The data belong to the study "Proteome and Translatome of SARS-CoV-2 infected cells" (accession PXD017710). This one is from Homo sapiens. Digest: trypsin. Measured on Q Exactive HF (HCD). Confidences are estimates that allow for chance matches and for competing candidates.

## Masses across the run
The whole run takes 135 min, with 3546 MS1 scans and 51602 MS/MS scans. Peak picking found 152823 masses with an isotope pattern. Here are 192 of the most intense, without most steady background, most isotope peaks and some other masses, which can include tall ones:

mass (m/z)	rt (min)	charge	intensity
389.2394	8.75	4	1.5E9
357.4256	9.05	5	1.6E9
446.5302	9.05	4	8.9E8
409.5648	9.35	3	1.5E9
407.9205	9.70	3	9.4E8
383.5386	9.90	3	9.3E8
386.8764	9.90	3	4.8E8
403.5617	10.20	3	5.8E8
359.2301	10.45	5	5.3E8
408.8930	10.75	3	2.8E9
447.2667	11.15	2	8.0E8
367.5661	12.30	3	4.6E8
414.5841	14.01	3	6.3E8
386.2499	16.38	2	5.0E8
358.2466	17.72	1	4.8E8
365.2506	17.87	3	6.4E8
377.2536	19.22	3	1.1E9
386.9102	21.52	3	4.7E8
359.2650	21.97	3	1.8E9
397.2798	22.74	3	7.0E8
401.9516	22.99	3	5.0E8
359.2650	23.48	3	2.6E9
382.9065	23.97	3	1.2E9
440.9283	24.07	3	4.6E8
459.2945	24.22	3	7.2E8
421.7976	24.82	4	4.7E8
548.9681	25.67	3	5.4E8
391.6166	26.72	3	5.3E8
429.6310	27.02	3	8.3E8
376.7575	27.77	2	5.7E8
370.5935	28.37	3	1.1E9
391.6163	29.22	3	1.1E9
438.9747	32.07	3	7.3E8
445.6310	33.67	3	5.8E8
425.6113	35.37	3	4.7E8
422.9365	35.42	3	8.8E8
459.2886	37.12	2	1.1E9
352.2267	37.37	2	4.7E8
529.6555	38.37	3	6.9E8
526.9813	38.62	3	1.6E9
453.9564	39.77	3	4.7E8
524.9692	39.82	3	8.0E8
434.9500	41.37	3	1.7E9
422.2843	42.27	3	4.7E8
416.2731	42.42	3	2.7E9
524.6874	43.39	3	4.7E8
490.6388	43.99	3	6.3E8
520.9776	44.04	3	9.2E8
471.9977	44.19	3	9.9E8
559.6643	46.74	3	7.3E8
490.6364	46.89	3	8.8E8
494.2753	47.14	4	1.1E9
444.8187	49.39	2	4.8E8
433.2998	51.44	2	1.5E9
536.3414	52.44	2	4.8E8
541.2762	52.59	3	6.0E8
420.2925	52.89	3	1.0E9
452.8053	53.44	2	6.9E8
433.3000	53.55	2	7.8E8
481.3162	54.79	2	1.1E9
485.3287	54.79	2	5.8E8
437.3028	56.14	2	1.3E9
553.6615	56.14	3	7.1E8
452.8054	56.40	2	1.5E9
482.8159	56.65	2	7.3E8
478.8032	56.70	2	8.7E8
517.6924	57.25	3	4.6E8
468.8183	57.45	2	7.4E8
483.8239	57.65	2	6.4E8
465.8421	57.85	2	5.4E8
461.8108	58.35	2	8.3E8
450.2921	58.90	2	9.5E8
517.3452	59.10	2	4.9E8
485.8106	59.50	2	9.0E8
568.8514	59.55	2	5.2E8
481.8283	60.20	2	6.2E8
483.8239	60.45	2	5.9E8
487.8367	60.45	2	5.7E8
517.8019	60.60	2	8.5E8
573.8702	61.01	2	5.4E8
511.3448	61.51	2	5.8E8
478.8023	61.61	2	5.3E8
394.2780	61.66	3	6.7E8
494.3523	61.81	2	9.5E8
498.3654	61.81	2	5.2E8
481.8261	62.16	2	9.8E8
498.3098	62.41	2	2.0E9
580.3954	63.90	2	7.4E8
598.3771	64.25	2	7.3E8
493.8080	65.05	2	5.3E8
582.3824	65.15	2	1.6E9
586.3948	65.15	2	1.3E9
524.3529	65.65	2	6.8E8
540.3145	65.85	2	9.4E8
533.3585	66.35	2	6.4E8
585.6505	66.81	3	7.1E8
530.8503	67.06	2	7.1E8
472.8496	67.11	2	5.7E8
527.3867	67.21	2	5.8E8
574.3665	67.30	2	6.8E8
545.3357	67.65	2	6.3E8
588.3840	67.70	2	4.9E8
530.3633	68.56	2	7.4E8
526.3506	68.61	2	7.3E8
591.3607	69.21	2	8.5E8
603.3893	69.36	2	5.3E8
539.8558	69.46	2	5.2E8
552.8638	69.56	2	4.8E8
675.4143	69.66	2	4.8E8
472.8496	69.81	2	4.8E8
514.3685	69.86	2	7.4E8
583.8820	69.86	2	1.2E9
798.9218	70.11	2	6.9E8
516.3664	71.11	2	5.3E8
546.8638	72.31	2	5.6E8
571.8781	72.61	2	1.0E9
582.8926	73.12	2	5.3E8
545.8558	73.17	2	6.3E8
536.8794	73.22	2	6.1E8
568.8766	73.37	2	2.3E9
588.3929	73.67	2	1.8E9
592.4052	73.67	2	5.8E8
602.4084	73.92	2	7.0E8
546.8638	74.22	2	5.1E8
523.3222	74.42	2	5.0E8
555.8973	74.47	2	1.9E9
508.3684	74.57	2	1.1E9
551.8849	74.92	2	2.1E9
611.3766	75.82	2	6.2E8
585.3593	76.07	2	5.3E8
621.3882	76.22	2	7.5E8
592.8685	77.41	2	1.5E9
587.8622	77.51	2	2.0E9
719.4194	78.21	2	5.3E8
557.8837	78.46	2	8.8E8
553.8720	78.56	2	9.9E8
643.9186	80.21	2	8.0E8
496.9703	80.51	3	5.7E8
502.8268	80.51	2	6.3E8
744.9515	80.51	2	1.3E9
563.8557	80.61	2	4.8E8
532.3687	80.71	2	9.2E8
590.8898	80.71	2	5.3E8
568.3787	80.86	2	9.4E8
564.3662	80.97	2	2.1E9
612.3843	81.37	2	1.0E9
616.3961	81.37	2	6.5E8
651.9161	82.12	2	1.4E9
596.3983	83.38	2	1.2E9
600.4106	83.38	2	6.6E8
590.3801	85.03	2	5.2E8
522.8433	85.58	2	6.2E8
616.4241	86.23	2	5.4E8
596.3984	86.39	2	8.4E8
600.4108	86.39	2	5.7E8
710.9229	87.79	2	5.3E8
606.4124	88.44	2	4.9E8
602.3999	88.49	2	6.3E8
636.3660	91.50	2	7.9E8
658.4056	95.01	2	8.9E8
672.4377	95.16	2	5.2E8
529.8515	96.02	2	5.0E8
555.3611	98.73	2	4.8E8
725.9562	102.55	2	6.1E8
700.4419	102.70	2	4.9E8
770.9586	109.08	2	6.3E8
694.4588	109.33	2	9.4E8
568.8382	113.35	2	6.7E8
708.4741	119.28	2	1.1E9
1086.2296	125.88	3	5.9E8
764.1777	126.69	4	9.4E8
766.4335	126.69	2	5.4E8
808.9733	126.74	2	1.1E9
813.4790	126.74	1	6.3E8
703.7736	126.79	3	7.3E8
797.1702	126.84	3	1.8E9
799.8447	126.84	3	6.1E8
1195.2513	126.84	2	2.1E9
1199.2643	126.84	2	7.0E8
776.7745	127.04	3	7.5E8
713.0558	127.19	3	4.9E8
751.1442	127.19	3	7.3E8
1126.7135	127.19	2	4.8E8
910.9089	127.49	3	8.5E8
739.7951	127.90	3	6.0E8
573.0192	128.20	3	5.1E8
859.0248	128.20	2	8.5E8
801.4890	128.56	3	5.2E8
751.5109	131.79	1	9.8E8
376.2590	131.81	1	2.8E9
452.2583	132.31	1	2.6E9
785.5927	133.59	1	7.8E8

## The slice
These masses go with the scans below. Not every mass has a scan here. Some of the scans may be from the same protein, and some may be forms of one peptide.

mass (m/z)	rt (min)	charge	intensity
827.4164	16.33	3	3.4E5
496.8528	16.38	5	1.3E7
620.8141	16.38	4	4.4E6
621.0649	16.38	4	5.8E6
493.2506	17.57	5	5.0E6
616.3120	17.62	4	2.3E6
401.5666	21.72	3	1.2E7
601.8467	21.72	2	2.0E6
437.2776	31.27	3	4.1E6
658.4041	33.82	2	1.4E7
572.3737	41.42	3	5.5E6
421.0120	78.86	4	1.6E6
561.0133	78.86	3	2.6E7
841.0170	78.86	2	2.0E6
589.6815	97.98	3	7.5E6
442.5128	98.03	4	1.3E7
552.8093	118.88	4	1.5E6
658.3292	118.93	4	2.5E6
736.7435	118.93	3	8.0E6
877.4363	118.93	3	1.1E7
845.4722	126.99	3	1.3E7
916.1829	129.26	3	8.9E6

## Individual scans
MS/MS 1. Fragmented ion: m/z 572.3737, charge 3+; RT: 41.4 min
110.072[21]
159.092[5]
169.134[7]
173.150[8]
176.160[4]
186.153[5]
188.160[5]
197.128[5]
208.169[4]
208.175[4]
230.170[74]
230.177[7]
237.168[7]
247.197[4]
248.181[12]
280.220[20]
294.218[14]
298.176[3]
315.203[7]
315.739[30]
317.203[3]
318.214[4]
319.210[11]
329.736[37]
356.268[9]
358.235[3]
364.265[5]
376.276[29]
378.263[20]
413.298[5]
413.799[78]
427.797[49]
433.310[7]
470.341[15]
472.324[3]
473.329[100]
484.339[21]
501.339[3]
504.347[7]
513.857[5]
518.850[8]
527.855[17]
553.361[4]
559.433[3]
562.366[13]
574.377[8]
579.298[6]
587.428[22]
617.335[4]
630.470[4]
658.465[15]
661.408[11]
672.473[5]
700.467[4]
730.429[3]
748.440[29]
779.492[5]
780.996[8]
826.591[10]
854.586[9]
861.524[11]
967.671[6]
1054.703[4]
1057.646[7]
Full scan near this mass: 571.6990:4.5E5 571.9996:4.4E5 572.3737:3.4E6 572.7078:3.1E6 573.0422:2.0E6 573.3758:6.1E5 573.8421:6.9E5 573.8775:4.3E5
Ions assigned: 376.28 is y(1), 473.33 is y(2), 237.17 is y(2)++, 574.38 is y(3), 661.41 is y(4), 748.44 is y(5), 861.52 is y(6), 1057.65 is y(8), 587.43 is b(1), 294.22 is b(1)++, 658.47 is b(2), 329.74 is b(2)++, 378.26 is b(3)++, 854.59 is b(4), 427.80 is b(4)++, 967.67 is b(5), 484.34 is b(5)++, 1054.70 is b(6), 527.86 is b(6)++, 730.43 is y(5)-H2O, 518.85 is b(6)-H2O++, 562.37 is b(7)-H2O++, 559.43 is a(1), 630.47 is a(2), 826.59 is a(4), 169.13 is internal PV-CO, 197.13 is internal PV, 230.17 is cleaved tag
Peptide matches:
- [+229.1629]-K[+229.1629]APVISSTPK[+229.1629] - 0.99

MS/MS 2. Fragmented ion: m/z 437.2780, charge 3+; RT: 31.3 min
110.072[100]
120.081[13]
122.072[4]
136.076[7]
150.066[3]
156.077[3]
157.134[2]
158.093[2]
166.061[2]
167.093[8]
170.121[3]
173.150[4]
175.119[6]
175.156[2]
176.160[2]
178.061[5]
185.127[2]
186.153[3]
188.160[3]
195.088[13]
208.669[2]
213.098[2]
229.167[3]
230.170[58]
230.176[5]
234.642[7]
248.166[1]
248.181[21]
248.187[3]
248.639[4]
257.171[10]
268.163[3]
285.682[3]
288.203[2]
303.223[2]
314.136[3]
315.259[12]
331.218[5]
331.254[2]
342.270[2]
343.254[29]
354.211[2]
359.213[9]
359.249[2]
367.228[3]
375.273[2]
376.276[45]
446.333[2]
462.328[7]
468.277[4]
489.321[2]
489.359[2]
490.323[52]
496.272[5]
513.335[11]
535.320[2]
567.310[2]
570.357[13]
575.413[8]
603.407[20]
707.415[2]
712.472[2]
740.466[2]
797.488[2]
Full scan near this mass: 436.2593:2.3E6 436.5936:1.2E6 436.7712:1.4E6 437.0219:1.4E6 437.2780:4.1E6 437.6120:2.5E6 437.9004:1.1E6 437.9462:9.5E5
Ions assigned: 376.28 is y(1), 513.34 is y(2), 257.17 is y(2)++, 570.36 is y(3), 285.68 is y(3)++, 707.42 is y(4), 354.21 is y(4)++, 343.25 is b(1), 490.32 is b(2), 603.41 is b(3), 740.47 is b(4), 797.49 is b(5), 359.25 is y(1)-NH3, 315.26 is a(1), 462.33 is a(2), 575.41 is a(3), 712.47 is a(4), 167.09 is internal HG-CO, 195.09 is internal HG, 110.07 is immonium H, 120.08 is immonium F, 230.17 is cleaved tag
Peptide matches:
- [+229.1629]-IFIHGHK[+229.1629] - 0.99

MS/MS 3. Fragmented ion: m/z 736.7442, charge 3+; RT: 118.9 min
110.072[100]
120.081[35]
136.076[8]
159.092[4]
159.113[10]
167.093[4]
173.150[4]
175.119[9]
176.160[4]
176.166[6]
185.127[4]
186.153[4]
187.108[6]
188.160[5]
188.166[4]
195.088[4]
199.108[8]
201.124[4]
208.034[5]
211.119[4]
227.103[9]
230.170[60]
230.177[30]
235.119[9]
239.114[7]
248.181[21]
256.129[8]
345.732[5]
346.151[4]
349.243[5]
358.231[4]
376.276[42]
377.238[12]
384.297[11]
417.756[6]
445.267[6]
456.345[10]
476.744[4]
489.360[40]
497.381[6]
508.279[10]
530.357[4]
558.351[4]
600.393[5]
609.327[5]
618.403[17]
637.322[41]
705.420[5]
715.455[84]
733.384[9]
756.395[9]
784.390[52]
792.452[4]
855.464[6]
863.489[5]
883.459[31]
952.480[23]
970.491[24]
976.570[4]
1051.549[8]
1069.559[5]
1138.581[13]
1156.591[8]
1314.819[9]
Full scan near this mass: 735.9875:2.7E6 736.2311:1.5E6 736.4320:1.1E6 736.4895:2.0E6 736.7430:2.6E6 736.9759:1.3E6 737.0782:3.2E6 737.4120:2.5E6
Ions assigned: 376.28 is y(1), 489.36 is y(2), 618.40 is y(3), 715.46 is y(4), 358.23 is y(4)++, 377.24 is b(1), 508.28 is b(2), 637.32 is b(3), 784.39 is b(4), 883.46 is b(5), 970.49 is b(6), 1069.56 is b(7), 1156.59 is b(8), 600.39 is y(3)-H2O, 417.76 is y(5)-H2O++, 952.48 is b(6)-H2O, 1051.55 is b(7)-H2O, 1138.58 is b(8)-H2O, 349.24 is a(1), 609.33 is a(3), 756.40 is a(4), 855.46 is a(5), 159.11 is internal VS-CO, 187.11 is internal VS, 199.11 is internal PE-CO, 201.12 is internal VT, 211.12 is internal TH-CO, 227.10 is internal PE, 235.12 is internal HP, 239.11 is internal TH, 110.07 is immonium H, 120.08 is immonium F, 230.17 is cleaved tag
Peptide matches:
- [+229.1629]-FMEFVSVSVTHPELK[+229.1629] - 0.99

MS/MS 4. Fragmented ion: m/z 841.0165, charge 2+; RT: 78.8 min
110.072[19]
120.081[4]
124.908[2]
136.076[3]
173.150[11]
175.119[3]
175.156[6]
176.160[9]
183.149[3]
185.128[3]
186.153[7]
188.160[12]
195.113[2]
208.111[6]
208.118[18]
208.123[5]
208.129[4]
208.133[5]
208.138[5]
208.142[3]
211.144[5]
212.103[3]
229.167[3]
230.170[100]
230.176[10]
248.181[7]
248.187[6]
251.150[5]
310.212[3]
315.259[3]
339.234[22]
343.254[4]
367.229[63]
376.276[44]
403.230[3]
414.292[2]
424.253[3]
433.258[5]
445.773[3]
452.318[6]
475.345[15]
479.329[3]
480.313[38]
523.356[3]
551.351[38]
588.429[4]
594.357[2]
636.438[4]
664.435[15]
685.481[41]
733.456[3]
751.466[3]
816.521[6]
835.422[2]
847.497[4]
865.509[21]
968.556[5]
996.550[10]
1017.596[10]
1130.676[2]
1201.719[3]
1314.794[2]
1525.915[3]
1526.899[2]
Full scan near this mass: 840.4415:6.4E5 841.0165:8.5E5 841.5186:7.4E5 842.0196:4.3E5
Ions assigned: 376.28 is y(1), 475.35 is y(2), 588.43 is y(3), 685.48 is y(4), 816.52 is y(5), 1017.60 is y(7), 1130.68 is y(8), 1201.72 is y(9), 1314.79 is y(10), 367.23 is b(1), 480.31 is b(2), 551.35 is b(3), 664.44 is b(4), 751.47 is b(5), 865.51 is b(6), 433.26 is b(6)++, 996.55 is b(7), 733.46 is b(5)-H2O, 847.50 is b(6)-H2O, 424.25 is b(6)-H2O++, 339.23 is a(1), 452.32 is a(2), 523.36 is a(3), 636.44 is a(4), 968.56 is a(7), 183.15 is internal PL-CO, 185.13 is internal LA, 211.14 is internal PL, 310.21 is internal PLV, 110.07 is immonium H, 230.17 is cleaved tag
Peptide matches:
- [+229.1629]-HLAISNMPLVK[+229.1629] - 0.99

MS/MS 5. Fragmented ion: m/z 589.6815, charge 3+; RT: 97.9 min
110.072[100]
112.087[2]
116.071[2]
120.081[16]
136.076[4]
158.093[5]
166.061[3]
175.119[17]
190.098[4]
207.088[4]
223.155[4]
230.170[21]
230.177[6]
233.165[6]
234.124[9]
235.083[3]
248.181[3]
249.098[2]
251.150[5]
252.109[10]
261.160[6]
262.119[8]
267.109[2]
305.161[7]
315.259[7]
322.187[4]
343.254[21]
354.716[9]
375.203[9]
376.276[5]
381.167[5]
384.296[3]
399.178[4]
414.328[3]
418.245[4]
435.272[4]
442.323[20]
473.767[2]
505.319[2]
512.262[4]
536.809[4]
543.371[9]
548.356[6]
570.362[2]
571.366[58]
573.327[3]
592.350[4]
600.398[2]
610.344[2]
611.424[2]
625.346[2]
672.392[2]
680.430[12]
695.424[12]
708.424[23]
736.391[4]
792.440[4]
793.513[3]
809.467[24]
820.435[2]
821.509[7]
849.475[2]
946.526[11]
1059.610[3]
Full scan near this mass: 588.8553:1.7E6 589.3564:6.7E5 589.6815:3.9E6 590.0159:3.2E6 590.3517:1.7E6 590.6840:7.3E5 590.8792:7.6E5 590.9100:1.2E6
Ions assigned: 175.12 is y(1), 322.19 is y(2), 435.27 is y(3), 548.36 is y(4), 695.42 is y(5), 809.47 is y(6), 946.53 is y(7), 473.77 is y(7)++, 1059.61 is y(8), 343.25 is b(1), 442.32 is b(2), 571.37 is b(3), 708.42 is b(4), 354.72 is b(4)++, 821.51 is b(5), 536.81 is b(7)++, 610.34 is b(8)++, 158.09 is y(1)-NH3, 305.16 is y(2)-NH3, 418.25 is y(3)-NH3, 792.44 is y(6)-NH3, 315.26 is a(1), 414.33 is a(2), 543.37 is a(3), 680.43 is a(4), 793.51 is a(5), 223.16 is internal HL-CO, 233.17 is internal FI-CO, 234.12 is internal NF-CO, 249.10 is internal EH-H2O, 251.15 is internal HL, 252.11 is internal HN, 261.16 is internal FI, 262.12 is internal NF, 267.11 is internal EH, 375.20 is internal NFI, 399.18 is internal HNF, 512.26 is internal LHNF, 110.07 is immonium H, 112.09 is immonium R-NH3, 120.08 is immonium F, 230.17 is cleaved tag
Peptide matches:
- [+229.1629]-LVEHLHNFILFR - 0.99

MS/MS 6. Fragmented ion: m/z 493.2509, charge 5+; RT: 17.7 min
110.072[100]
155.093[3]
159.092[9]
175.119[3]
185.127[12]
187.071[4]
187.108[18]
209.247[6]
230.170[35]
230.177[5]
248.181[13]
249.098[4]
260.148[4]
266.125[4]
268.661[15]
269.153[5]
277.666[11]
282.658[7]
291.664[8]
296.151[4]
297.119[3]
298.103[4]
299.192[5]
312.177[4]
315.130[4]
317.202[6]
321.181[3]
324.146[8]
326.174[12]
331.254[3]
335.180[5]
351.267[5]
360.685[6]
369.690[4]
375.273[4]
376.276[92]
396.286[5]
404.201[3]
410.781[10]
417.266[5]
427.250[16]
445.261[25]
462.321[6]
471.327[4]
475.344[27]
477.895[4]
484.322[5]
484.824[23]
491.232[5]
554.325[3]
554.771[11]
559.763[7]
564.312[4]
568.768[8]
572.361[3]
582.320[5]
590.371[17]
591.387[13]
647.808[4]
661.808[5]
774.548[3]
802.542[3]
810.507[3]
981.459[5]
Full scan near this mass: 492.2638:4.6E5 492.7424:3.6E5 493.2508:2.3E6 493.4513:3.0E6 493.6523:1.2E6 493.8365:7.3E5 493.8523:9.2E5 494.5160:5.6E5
Ions assigned: 376.28 is y(1), 475.34 is y(2), 590.37 is y(3), 317.20 is b(1), 445.26 is b(2), 582.32 is b(3), 291.66 is b(3)++, 335.18 is b(4)++, 369.69 is b(5)++, 568.77 is b(9)++, 661.81 is b(10)++, 572.36 is y(3)-H2O, 427.25 is b(2)-H2O, 564.31 is b(3)-H2O, 282.66 is b(3)-H2O++, 326.17 is b(4)-H2O++, 360.69 is b(5)-H2O++, 404.20 is b(6)-H2O++, 981.46 is b(8)-H2O, 491.23 is b(8)-H2O++, 559.76 is b(9)-H2O++, 417.27 is a(2), 554.33 is a(3), 187.07 is internal EG, 266.13 is internal QH, 296.15 is internal HW-CO, 297.12 is internal QEG-H2O, 315.13 is internal QEG, 324.15 is internal HW, 110.07 is immonium H, 159.09 is immonium W, 230.17 is cleaved tag
Peptide matches:
- [+229.1629]-SQHSS[-18.0106]SSSHWHQEGVDVK[+229.1629] - 0.35
- [+229.1629]-SQHS[-18.0106]SSSSHWHQEGVDVK[+229.1629] - 0.35
- [+229.1629]-SQHSSS[-18.0106]SSHWHQEGVDVK[+229.1629] - 0.05
- [+229.1629]-SQHSSSS[-18.0106]SHWHQEGVDVK[+229.1629] - 0.05

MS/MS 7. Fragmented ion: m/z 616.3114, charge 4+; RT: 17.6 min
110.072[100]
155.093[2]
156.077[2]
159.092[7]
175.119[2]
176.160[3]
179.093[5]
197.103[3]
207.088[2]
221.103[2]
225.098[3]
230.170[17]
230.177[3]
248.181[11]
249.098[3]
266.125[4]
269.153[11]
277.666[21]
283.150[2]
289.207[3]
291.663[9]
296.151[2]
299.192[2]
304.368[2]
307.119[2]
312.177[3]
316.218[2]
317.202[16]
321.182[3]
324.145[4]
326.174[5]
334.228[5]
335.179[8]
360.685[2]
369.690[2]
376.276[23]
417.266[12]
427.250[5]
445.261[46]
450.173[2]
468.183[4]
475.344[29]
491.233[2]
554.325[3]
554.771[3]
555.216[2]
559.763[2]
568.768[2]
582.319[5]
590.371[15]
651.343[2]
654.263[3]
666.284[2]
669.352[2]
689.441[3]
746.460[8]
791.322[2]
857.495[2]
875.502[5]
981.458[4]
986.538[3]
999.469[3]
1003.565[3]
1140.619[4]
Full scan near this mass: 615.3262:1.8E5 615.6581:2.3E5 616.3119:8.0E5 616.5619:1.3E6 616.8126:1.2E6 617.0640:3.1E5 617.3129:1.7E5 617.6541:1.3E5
Ions assigned: 376.28 is y(1), 475.34 is y(2), 590.37 is y(3), 689.44 is y(4), 746.46 is y(5), 875.50 is y(6), 1003.57 is y(7), 1140.62 is y(8), 317.20 is b(1), 445.26 is b(2), 582.32 is b(3), 291.66 is b(3)++, 669.35 is b(4), 335.18 is b(4)++, 369.69 is b(5)++, 999.47 is b(8), 568.77 is b(9)++, 857.50 is y(6)-H2O, 986.54 is y(7)-NH3, 427.25 is b(2)-H2O, 283.15 is b(3)-NH3++, 651.34 is b(4)-H2O, 326.17 is b(4)-H2O++, 360.69 is b(5)-H2O++, 981.46 is b(8)-H2O, 491.23 is b(8)-H2O++, 559.76 is b(9)-H2O++, 289.21 is a(1), 417.27 is a(2), 554.33 is a(3), 197.10 is internal HS-CO, 207.09 is internal HS-H2O, 225.10 is internal HS, 266.13 is internal QH, 296.15 is internal HW-CO, 324.15 is internal HW, 110.07 is immonium H, 159.09 is immonium W, 230.17 is cleaved tag
Peptide matches:
- [+229.1629]-SQHSS[-18.0106]SSSHWHQEGVDVK[+229.1629] - 0.55
- [+229.1629]-SQHSSS[-18.0106]SSHWHQEGVDVK[+229.1629] - 0.10
- [+229.1629]-SQHSSSS[-18.0106]SHWHQEGVDVK[+229.1629] - 0.10
- [+229.1629]-SQHSSSSS[-18.0106]HWHQEGVDVK[+229.1629] - 0.10

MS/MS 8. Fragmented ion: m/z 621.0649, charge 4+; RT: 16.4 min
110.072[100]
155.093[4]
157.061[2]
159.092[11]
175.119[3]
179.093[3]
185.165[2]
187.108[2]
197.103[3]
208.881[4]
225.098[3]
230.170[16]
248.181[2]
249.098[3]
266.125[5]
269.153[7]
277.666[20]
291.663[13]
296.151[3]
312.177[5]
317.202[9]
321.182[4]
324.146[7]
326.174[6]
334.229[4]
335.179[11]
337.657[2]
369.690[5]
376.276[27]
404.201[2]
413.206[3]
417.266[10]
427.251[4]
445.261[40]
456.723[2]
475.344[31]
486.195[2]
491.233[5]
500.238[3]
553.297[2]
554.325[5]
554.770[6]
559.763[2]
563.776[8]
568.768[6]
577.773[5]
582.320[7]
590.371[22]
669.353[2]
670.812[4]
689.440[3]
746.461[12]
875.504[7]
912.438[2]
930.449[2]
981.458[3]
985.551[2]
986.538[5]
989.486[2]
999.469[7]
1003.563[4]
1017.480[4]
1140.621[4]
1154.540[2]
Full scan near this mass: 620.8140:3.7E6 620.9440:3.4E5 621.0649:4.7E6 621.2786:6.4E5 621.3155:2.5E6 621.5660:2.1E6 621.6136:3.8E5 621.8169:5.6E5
Ions assigned: 376.28 is y(1), 475.34 is y(2), 590.37 is y(3), 689.44 is y(4), 746.46 is y(5), 875.50 is y(6), 1003.56 is y(7), 1140.62 is y(8), 317.20 is b(1), 445.26 is b(2), 582.32 is b(3), 291.66 is b(3)++, 669.35 is b(4), 335.18 is b(4)++, 930.45 is b(7), 1017.48 is b(8), 1154.54 is b(9), 577.77 is b(9)++, 670.81 is b(10)++, 985.55 is y(7)-H2O, 986.54 is y(7)-NH3, 427.25 is b(2)-H2O, 326.17 is b(4)-H2O++, 369.69 is b(5)-H2O++, 413.21 is b(6)-H2O++, 912.44 is b(7)-H2O, 456.72 is b(7)-H2O++, 999.47 is b(8)-H2O, 500.24 is b(8)-H2O++, 568.77 is b(9)-H2O++, 417.27 is a(2), 554.33 is a(3), 989.49 is a(8), 197.10 is internal HS-CO, 225.10 is internal HS, 266.13 is internal QH, 296.15 is internal HW-CO, 324.15 is internal HW, 110.07 is immonium H, 159.09 is immonium W, 230.17 is cleaved tag
Peptide matches:
- [+229.1629]-SQHSSSSSHWHQEGVDVK[+229.1629] with an M+1 precursor - 0.99

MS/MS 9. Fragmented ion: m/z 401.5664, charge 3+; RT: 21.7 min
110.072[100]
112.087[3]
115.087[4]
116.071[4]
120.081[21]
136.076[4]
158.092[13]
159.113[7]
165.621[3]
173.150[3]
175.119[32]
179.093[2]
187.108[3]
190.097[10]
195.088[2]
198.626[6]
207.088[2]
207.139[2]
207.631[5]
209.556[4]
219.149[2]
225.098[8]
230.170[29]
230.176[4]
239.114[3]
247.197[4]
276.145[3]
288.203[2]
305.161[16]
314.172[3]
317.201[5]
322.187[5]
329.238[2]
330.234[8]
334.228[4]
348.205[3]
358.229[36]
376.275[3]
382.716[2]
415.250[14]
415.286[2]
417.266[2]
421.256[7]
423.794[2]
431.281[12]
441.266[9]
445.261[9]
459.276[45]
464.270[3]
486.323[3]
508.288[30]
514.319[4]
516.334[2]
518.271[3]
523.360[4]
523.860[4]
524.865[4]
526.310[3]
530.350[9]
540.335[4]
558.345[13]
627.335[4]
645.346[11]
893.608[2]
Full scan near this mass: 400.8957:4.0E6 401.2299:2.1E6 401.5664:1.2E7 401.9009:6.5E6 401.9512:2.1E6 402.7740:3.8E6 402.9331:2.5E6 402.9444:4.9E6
Ions assigned: 175.12 is y(1), 322.19 is y(2), 421.26 is y(3), 508.29 is y(4), 645.35 is y(5), 358.23 is b(1), 459.28 is b(2), 558.35 is b(3), 348.21 is b(4)++, 158.09 is y(1)-NH3, 305.16 is y(2)-NH3, 627.34 is y(5)-H2O, 314.17 is y(5)-H2O++, 441.27 is b(2)-H2O, 540.34 is b(3)-H2O, 382.72 is b(5)-H2O++, 330.23 is a(1), 431.28 is a(2), 530.35 is a(3), 159.11 is internal SV-CO, 187.11 is internal SV, 207.09 is internal HS-H2O, 225.10 is internal HS, 110.07 is immonium H, 112.09 is immonium R-NH3, 120.08 is immonium F, 230.17 is cleaved tag
Peptide matches:
- [+229.1629]-QTVHSVFR - 0.99

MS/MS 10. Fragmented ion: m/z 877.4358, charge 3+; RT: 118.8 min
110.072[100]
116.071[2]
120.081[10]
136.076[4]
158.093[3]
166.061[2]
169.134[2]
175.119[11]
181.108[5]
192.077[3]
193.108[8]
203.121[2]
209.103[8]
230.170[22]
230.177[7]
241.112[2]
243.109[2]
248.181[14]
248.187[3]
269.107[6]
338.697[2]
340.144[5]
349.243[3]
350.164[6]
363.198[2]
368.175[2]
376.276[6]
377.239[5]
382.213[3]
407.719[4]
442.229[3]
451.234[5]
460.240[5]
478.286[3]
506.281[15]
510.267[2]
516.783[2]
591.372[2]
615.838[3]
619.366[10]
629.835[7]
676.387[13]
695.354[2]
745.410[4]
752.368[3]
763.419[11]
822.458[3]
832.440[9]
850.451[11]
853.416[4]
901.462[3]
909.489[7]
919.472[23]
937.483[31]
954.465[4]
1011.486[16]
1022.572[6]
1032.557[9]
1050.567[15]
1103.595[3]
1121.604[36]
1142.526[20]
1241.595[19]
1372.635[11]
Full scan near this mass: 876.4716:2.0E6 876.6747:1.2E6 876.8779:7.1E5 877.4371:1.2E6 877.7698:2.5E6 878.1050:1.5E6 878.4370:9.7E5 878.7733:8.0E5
Ions assigned: 175.12 is y(1), 363.20 is y(3), 510.27 is y(4), 752.37 is y(6), 853.42 is y(7), 954.47 is y(8), 1011.49 is y(9), 1142.53 is y(10), 1241.60 is y(11), 1372.64 is y(12), 377.24 is b(1), 506.28 is b(2), 619.37 is b(3), 676.39 is b(4), 763.42 is b(5), 850.45 is b(6), 937.48 is b(7), 1050.57 is b(8), 1121.60 is b(9), 629.84 is b(10)++, 695.35 is b(11)++, 158.09 is y(1)-NH3, 368.18 is y(6)-NH3++, 745.41 is b(5)-H2O, 832.44 is b(6)-H2O, 919.47 is b(7)-H2O, 1032.56 is b(8)-H2O, 1103.60 is b(9)-H2O, 349.24 is a(1), 478.29 is a(2), 591.37 is a(3), 822.46 is a(6), 909.49 is a(7), 1022.57 is a(8), 181.11 is internal AH-CO, 209.10 is internal AH, 241.11 is internal HM-CO, 243.11 is internal NQ, 269.11 is internal HM, 340.14 is internal AHM, 110.07 is immonium H, 120.08 is immonium F, 230.17 is cleaved tag
Peptide matches:
- [+229.1629]-FELGSSSIAHMVMGTTNQFSTR - 0.99

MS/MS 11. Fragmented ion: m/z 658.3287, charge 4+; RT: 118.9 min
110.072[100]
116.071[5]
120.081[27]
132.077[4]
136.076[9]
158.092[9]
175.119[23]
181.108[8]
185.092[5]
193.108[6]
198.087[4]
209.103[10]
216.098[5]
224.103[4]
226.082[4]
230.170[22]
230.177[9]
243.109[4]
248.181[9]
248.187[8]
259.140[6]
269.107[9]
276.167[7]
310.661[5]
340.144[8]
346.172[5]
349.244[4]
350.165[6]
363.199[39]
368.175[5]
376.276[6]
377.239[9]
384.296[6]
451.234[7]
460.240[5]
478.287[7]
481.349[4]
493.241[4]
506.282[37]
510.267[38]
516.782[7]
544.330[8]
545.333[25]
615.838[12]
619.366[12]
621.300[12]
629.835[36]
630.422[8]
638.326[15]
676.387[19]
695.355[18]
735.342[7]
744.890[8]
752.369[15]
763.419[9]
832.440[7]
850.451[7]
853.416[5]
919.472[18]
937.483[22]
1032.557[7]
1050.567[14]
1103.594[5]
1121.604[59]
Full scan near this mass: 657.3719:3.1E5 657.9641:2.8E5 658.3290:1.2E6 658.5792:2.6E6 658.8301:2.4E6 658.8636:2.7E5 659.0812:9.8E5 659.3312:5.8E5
Same neutral mass as scan 10, in a different charge state and at about the same time. The peaks in common include that scan's b(9), b(10)++, b(11)++, y(1), y(3), y(4), y(6) and y(7).
Ions assigned: 175.12 is y(1), 276.17 is y(2), 363.20 is y(3), 510.27 is y(4), 638.33 is y(5), 752.37 is y(6), 853.42 is y(7), 621.30 is y(11)++, 377.24 is b(1), 506.28 is b(2), 619.37 is b(3), 676.39 is b(4), 763.42 is b(5), 850.45 is b(6), 937.48 is b(7), 1050.57 is b(8), 1121.60 is b(9), 629.84 is b(10)++, 695.36 is b(11)++, 744.89 is b(12)++, 158.09 is y(1)-NH3, 259.14 is y(2)-NH3, 346.17 is y(3)-NH3, 493.24 is y(4)-NH3, 310.66 is y(5)-H2O++, 735.34 is y(6)-NH3, 368.18 is y(6)-NH3++, 832.44 is b(6)-H2O, 919.47 is b(7)-H2O, 1032.56 is b(8)-H2O, 1103.59 is b(9)-H2O, 349.24 is a(1), 478.29 is a(2), 181.11 is internal AH-CO, 198.09 is internal TN-H2O, 209.10 is internal AH, 216.10 is internal TN, 243.11 is internal NQ, 269.11 is internal HM, 340.14 is internal AHM, 110.07 is immonium H, 120.08 is immonium F, 230.17 is cleaved tag
Peptide matches:
- [+229.1629]-FELGSSSIAHMVMGTTNQFSTR - 0.99

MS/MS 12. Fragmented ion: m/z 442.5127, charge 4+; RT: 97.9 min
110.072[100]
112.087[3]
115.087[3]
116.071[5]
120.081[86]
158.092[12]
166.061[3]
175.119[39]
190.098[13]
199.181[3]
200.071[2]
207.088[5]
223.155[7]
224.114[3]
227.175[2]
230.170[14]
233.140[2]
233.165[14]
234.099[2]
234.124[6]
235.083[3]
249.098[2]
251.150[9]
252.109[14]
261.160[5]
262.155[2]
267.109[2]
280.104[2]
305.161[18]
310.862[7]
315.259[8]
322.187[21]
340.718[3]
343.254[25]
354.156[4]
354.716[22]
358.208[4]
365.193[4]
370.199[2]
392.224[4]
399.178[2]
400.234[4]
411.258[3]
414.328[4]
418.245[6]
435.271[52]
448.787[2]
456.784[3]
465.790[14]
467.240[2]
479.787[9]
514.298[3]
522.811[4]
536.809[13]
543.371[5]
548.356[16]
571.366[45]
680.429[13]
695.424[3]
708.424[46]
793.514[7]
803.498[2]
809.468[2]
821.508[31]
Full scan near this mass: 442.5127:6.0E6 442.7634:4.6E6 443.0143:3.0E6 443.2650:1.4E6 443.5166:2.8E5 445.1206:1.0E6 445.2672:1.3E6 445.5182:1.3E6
Same neutral mass as scan 5, at another charge and at about the same time. Shared peaks include scan 5's b(5), b(7)++, y(1), y(2), y(3), y(4), y(5) and y(6).
Ions assigned: 175.12 is y(1), 322.19 is y(2), 435.27 is y(3), 548.36 is y(4), 695.42 is y(5), 809.47 is y(6), 343.25 is b(1), 571.37 is b(3), 708.42 is b(4), 354.72 is b(4)++, 821.51 is b(5), 411.26 is b(5)++, 479.79 is b(6)++, 536.81 is b(7)++, 358.21 is b(7)+++, 158.09 is y(1)-NH3, 305.16 is y(2)-NH3, 418.25 is y(3)-NH3, 803.50 is b(5)-H2O, 315.26 is a(1), 414.33 is a(2), 543.37 is a(3), 680.43 is a(4), 793.51 is a(5), 199.18 is internal IL-CO, 223.16 is internal HL-CO, 224.11 is internal HN-CO, 227.18 is internal IL, 233.17 is internal FI-CO, 249.10 is internal EH-H2O, 251.15 is internal HL, 252.11 is internal HN, 261.16 is internal FI, 267.11 is internal EH, 365.19 is internal LHN, 399.18 is internal HNF, 110.07 is immonium H, 112.09 is immonium R-NH3, 120.08 is immonium F, 230.17 is cleaved tag
Peptide matches:
- [+229.1629]-LVEHLHNFILFR - 0.99

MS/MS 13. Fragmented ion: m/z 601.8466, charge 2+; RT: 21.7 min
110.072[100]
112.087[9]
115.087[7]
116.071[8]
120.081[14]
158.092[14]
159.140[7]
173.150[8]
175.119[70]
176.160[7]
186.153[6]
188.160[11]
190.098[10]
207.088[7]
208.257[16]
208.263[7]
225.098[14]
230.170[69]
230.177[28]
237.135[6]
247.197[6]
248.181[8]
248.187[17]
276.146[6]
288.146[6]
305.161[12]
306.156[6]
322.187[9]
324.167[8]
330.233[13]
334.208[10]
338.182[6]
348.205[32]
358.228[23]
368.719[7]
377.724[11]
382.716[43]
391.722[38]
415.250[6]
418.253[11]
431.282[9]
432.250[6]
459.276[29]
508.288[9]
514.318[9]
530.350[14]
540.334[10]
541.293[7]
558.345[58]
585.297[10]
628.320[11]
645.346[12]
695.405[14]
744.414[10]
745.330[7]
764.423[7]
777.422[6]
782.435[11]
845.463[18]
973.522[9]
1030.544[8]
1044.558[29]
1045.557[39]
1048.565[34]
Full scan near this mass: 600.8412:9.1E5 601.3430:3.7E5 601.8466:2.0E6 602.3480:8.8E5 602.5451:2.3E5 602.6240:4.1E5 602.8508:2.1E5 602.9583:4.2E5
Same neutral mass as scan 9, in a different charge state and at about the same time. The peaks in common include scan 9's b(1), b(2), b(3), b(4)++, y(1), y(2), y(4) and y(5).
Ions assigned: 175.12 is y(1), 322.19 is y(2), 508.29 is y(4), 645.35 is y(5), 744.41 is y(6), 845.46 is y(7), 358.23 is b(1), 459.28 is b(2), 558.35 is b(3), 695.41 is b(4), 348.21 is b(4)++, 782.44 is b(5), 391.72 is b(5)++, 158.09 is y(1)-NH3, 305.16 is y(2)-NH3, 628.32 is y(5)-NH3, 540.33 is b(3)-H2O, 764.42 is b(5)-H2O, 382.72 is b(5)-H2O++, 432.25 is b(6)-H2O++, 330.23 is a(1), 431.28 is a(2), 530.35 is a(3), 207.09 is internal HS-H2O, 225.10 is internal HS, 237.14 is internal VH, 306.16 is internal VHS-H2O, 324.17 is internal VHS, 338.18 is internal TVH, 110.07 is immonium H, 112.09 is immonium R-NH3, 120.08 is immonium F, 230.17 is cleaved tag
Peptide matches:
- [+229.1629]-QTVHSVFR - 0.99

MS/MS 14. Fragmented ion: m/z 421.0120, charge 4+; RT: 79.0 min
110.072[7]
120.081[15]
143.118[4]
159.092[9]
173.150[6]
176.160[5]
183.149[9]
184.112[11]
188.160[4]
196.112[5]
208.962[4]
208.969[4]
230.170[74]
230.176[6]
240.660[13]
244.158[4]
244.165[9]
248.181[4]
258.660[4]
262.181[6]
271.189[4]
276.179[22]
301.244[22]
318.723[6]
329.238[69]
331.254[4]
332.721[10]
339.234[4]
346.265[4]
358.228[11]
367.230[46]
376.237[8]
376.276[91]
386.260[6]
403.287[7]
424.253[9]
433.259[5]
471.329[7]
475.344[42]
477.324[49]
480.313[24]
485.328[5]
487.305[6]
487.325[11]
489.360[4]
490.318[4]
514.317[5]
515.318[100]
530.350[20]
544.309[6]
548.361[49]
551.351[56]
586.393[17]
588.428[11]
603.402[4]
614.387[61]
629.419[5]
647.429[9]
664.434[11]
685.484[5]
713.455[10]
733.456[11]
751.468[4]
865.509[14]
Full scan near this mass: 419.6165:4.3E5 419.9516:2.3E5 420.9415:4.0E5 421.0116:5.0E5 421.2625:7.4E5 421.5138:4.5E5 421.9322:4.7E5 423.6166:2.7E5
Same neutral mass as scan 4, in a different charge state and at about the same time. The peaks in common include scan 4's b(4), b(5), b(6), b(6)++, y(1), y(2), y(3) and y(4).
Ions assigned: 376.28 is y(1), 475.34 is y(2), 588.43 is y(3), 685.48 is y(4), 367.23 is b(1), 480.31 is b(2), 240.66 is b(2)++, 551.35 is b(3), 276.18 is b(3)++, 664.43 is b(4), 332.72 is b(4)++, 751.47 is b(5), 376.24 is b(5)++, 865.51 is b(6), 433.26 is b(6)++, 733.46 is b(5)-H2O, 424.25 is b(6)-H2O++, 339.23 is a(1), 110.07 is immonium H, 230.17 is cleaved tag
Peptide matches:
- [+229.1629]-HLAISNMPLVK[+229.1629] - 0.99
Apparently also in the isolation window: [+229.1629]-VWVVATK[+229.1629] [z=3] - 477.32 is y(2), 515.32 is b(2), 548.36 is y(3), 614.39 is b(3), 647.43 is y(4), 713.46 is b(4)

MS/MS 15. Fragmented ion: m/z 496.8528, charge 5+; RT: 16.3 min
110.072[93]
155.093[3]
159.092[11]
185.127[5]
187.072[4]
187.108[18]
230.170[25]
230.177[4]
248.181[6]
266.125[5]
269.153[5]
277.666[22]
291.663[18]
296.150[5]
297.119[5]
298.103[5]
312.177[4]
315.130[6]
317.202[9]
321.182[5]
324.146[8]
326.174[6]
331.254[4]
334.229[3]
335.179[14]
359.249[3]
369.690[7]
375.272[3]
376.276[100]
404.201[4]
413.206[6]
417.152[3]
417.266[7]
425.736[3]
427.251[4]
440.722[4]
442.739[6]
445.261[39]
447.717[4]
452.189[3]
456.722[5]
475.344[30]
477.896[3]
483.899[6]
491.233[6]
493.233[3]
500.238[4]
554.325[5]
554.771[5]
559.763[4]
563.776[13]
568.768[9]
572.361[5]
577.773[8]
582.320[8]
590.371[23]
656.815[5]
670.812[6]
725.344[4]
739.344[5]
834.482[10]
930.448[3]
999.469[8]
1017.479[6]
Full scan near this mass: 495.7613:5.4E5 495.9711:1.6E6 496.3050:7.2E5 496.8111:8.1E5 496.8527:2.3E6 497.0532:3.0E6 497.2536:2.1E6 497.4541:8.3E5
Ions assigned: 376.28 is y(1), 475.34 is y(2), 590.37 is y(3), 317.20 is b(1), 445.26 is b(2), 582.32 is b(3), 291.66 is b(3)++, 335.18 is b(4)++, 930.45 is b(7), 1017.48 is b(8), 577.77 is b(9)++, 670.81 is b(10)++, 739.34 is b(11)++, 493.23 is b(11)+++, 359.25 is y(1)-NH3, 572.36 is y(3)-H2O, 427.25 is b(2)-H2O, 326.17 is b(4)-H2O++, 369.69 is b(5)-H2O++, 413.21 is b(6)-H2O++, 456.72 is b(7)-H2O++, 999.47 is b(8)-H2O, 500.24 is b(8)-H2O++, 568.77 is b(9)-H2O++, 417.27 is a(2), 554.33 is a(3), 187.07 is internal EG, 266.13 is internal QH, 296.15 is internal HW-CO, 297.12 is internal QEG-H2O, 315.13 is internal QEG, 324.15 is internal HW, 452.19 is internal HQEG, 110.07 is immonium H, 159.09 is immonium W, 230.17 is cleaved tag
Peptide matches:
- [+229.1629]-SQHSSSSSHWHQEGVDVK[+229.1629] - 0.99

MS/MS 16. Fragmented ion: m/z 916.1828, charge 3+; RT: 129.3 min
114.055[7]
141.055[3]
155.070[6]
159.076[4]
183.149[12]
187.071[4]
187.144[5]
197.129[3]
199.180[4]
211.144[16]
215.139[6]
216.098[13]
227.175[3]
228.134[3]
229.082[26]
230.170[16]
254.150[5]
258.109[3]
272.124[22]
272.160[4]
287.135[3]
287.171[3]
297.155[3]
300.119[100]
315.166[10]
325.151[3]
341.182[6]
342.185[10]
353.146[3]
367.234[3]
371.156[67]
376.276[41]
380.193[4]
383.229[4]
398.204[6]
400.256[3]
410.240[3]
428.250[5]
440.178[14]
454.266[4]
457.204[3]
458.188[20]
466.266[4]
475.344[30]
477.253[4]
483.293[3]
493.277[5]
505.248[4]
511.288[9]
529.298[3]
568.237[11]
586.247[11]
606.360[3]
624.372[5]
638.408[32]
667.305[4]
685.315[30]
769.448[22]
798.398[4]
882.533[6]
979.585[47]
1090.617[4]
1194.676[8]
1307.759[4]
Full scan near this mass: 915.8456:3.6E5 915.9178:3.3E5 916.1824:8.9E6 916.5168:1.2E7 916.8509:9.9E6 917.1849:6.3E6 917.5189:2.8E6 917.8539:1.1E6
Ions assigned: 376.28 is y(1), 475.34 is y(2), 638.41 is y(3), 769.45 is y(4), 882.53 is y(5), 979.59 is y(6), 1194.68 is y(8), 1307.76 is y(9), 114.06 is b(1), 229.08 is b(2), 300.12 is b(3), 371.16 is b(4), 458.19 is b(5), 586.25 is b(6), 685.32 is b(7), 798.40 is b(8), 1090.62 is y(7)-NH3, 353.15 is b(4)-H2O, 440.18 is b(5)-H2O, 568.24 is b(6)-H2O, 667.31 is b(7)-H2O, 272.12 is a(3), 159.08 is internal AS, 183.15 is internal PL-CO, 187.07 is internal DA, 187.14 is internal LT-CO, 197.13 is internal LT-H2O, 199.18 is internal LL-CO, 211.14 is internal PL, 215.14 is internal LT, 216.10 is internal SQ, 227.18 is internal LL, 228.13 is internal QV, 254.15 is internal GLT-H2O, 258.11 is internal DAA, 272.16 is internal GLT, 287.14 is internal ASQ, 297.16 is internal SQV-H2O, 315.17 is internal SQV, 342.19 is internal PLM, 428.25 is internal SQVL, 505.25 is internal PLMY, 230.17 is cleaved tag
Peptide matches:
- [+42.0106]-ADAASQVLLGSGLTILSQPLMYVK[+229.1629] - 0.99

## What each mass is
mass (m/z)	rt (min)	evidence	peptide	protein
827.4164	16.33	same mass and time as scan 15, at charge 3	[+229.1629]-SQHSSSSSHWHQEGVDVK[+229.1629]	ERAP1
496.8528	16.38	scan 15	[+229.1629]-SQHSSSSSHWHQEGVDVK[+229.1629]	ERAP1
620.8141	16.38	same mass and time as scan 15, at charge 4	[+229.1629]-SQHSSSSSHWHQEGVDVK[+229.1629]	ERAP1
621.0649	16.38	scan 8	[+229.1629]-SQHSSSSSHWHQEGVDVK[+229.1629] with an M+1 precursor	ERAP1
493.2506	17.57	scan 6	[+229.1629]-SQHSS[-18.0106]SSSHWHQEGVDVK[+229.1629] (site uncertain)	ERAP1
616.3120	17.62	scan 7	[+229.1629]-SQHSS[-18.0106]SSSHWHQEGVDVK[+229.1629] (uncertain)	ERAP1, if the peptide is right
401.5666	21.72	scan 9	[+229.1629]-QTVHSVFR	ABCD3
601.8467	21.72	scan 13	[+229.1629]-QTVHSVFR	ABCD3
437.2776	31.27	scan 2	[+229.1629]-IFIHGHK[+229.1629]	MORC2
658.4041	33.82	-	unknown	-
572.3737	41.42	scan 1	[+229.1629]-K[+229.1629]APVISSTPK[+229.1629]	MORC2
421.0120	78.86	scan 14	[+229.1629]-HLAISNMPLVK[+229.1629]	ERAP1
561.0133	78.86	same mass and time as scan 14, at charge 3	[+229.1629]-HLAISNMPLVK[+229.1629]	ERAP1
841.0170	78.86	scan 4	[+229.1629]-HLAISNMPLVK[+229.1629]	ERAP1
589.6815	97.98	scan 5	[+229.1629]-LVEHLHNFILFR	ABCD3
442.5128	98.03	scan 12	[+229.1629]-LVEHLHNFILFR	ABCD3
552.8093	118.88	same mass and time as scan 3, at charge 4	[+229.1629]-FMEFVSVSVTHPELK[+229.1629]	ERAP1
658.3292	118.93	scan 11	[+229.1629]-FELGSSSIAHMVMGTTNQFSTR	ERAP1
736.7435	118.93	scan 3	[+229.1629]-FMEFVSVSVTHPELK[+229.1629]	ERAP1
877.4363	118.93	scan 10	[+229.1629]-FELGSSSIAHMVMGTTNQFSTR	ERAP1
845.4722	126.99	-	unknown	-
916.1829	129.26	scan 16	[+42.0106]-ADAASQVLLGSGLTILSQPLMYVK[+229.1629]	MTCH2

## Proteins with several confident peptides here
- Scans 1 and 2: 2 peptides of ATPase MORC2 (MORC2, Q9Y6X9). These scans cover residues 255-261 and 643-652 of its 1032 residues.
- Scans 3, 4, 6, 8, 10, 11, 14 and 15: 4 peptides of Endoplasmic reticulum aminopeptidase 1 (ERAP1, Q9NZ08). These scans cover residues 213-223, 381-395, 501-518 and 864-885 of its 941 residues. Scan 7 may belong here too.
- Scans 5, 9, 12 and 13: 2 peptides of ATP-binding cassette sub-family D member 3 (ABCD3, P28288). These scans cover residues 290-297 and 299-310 of its 659 residues.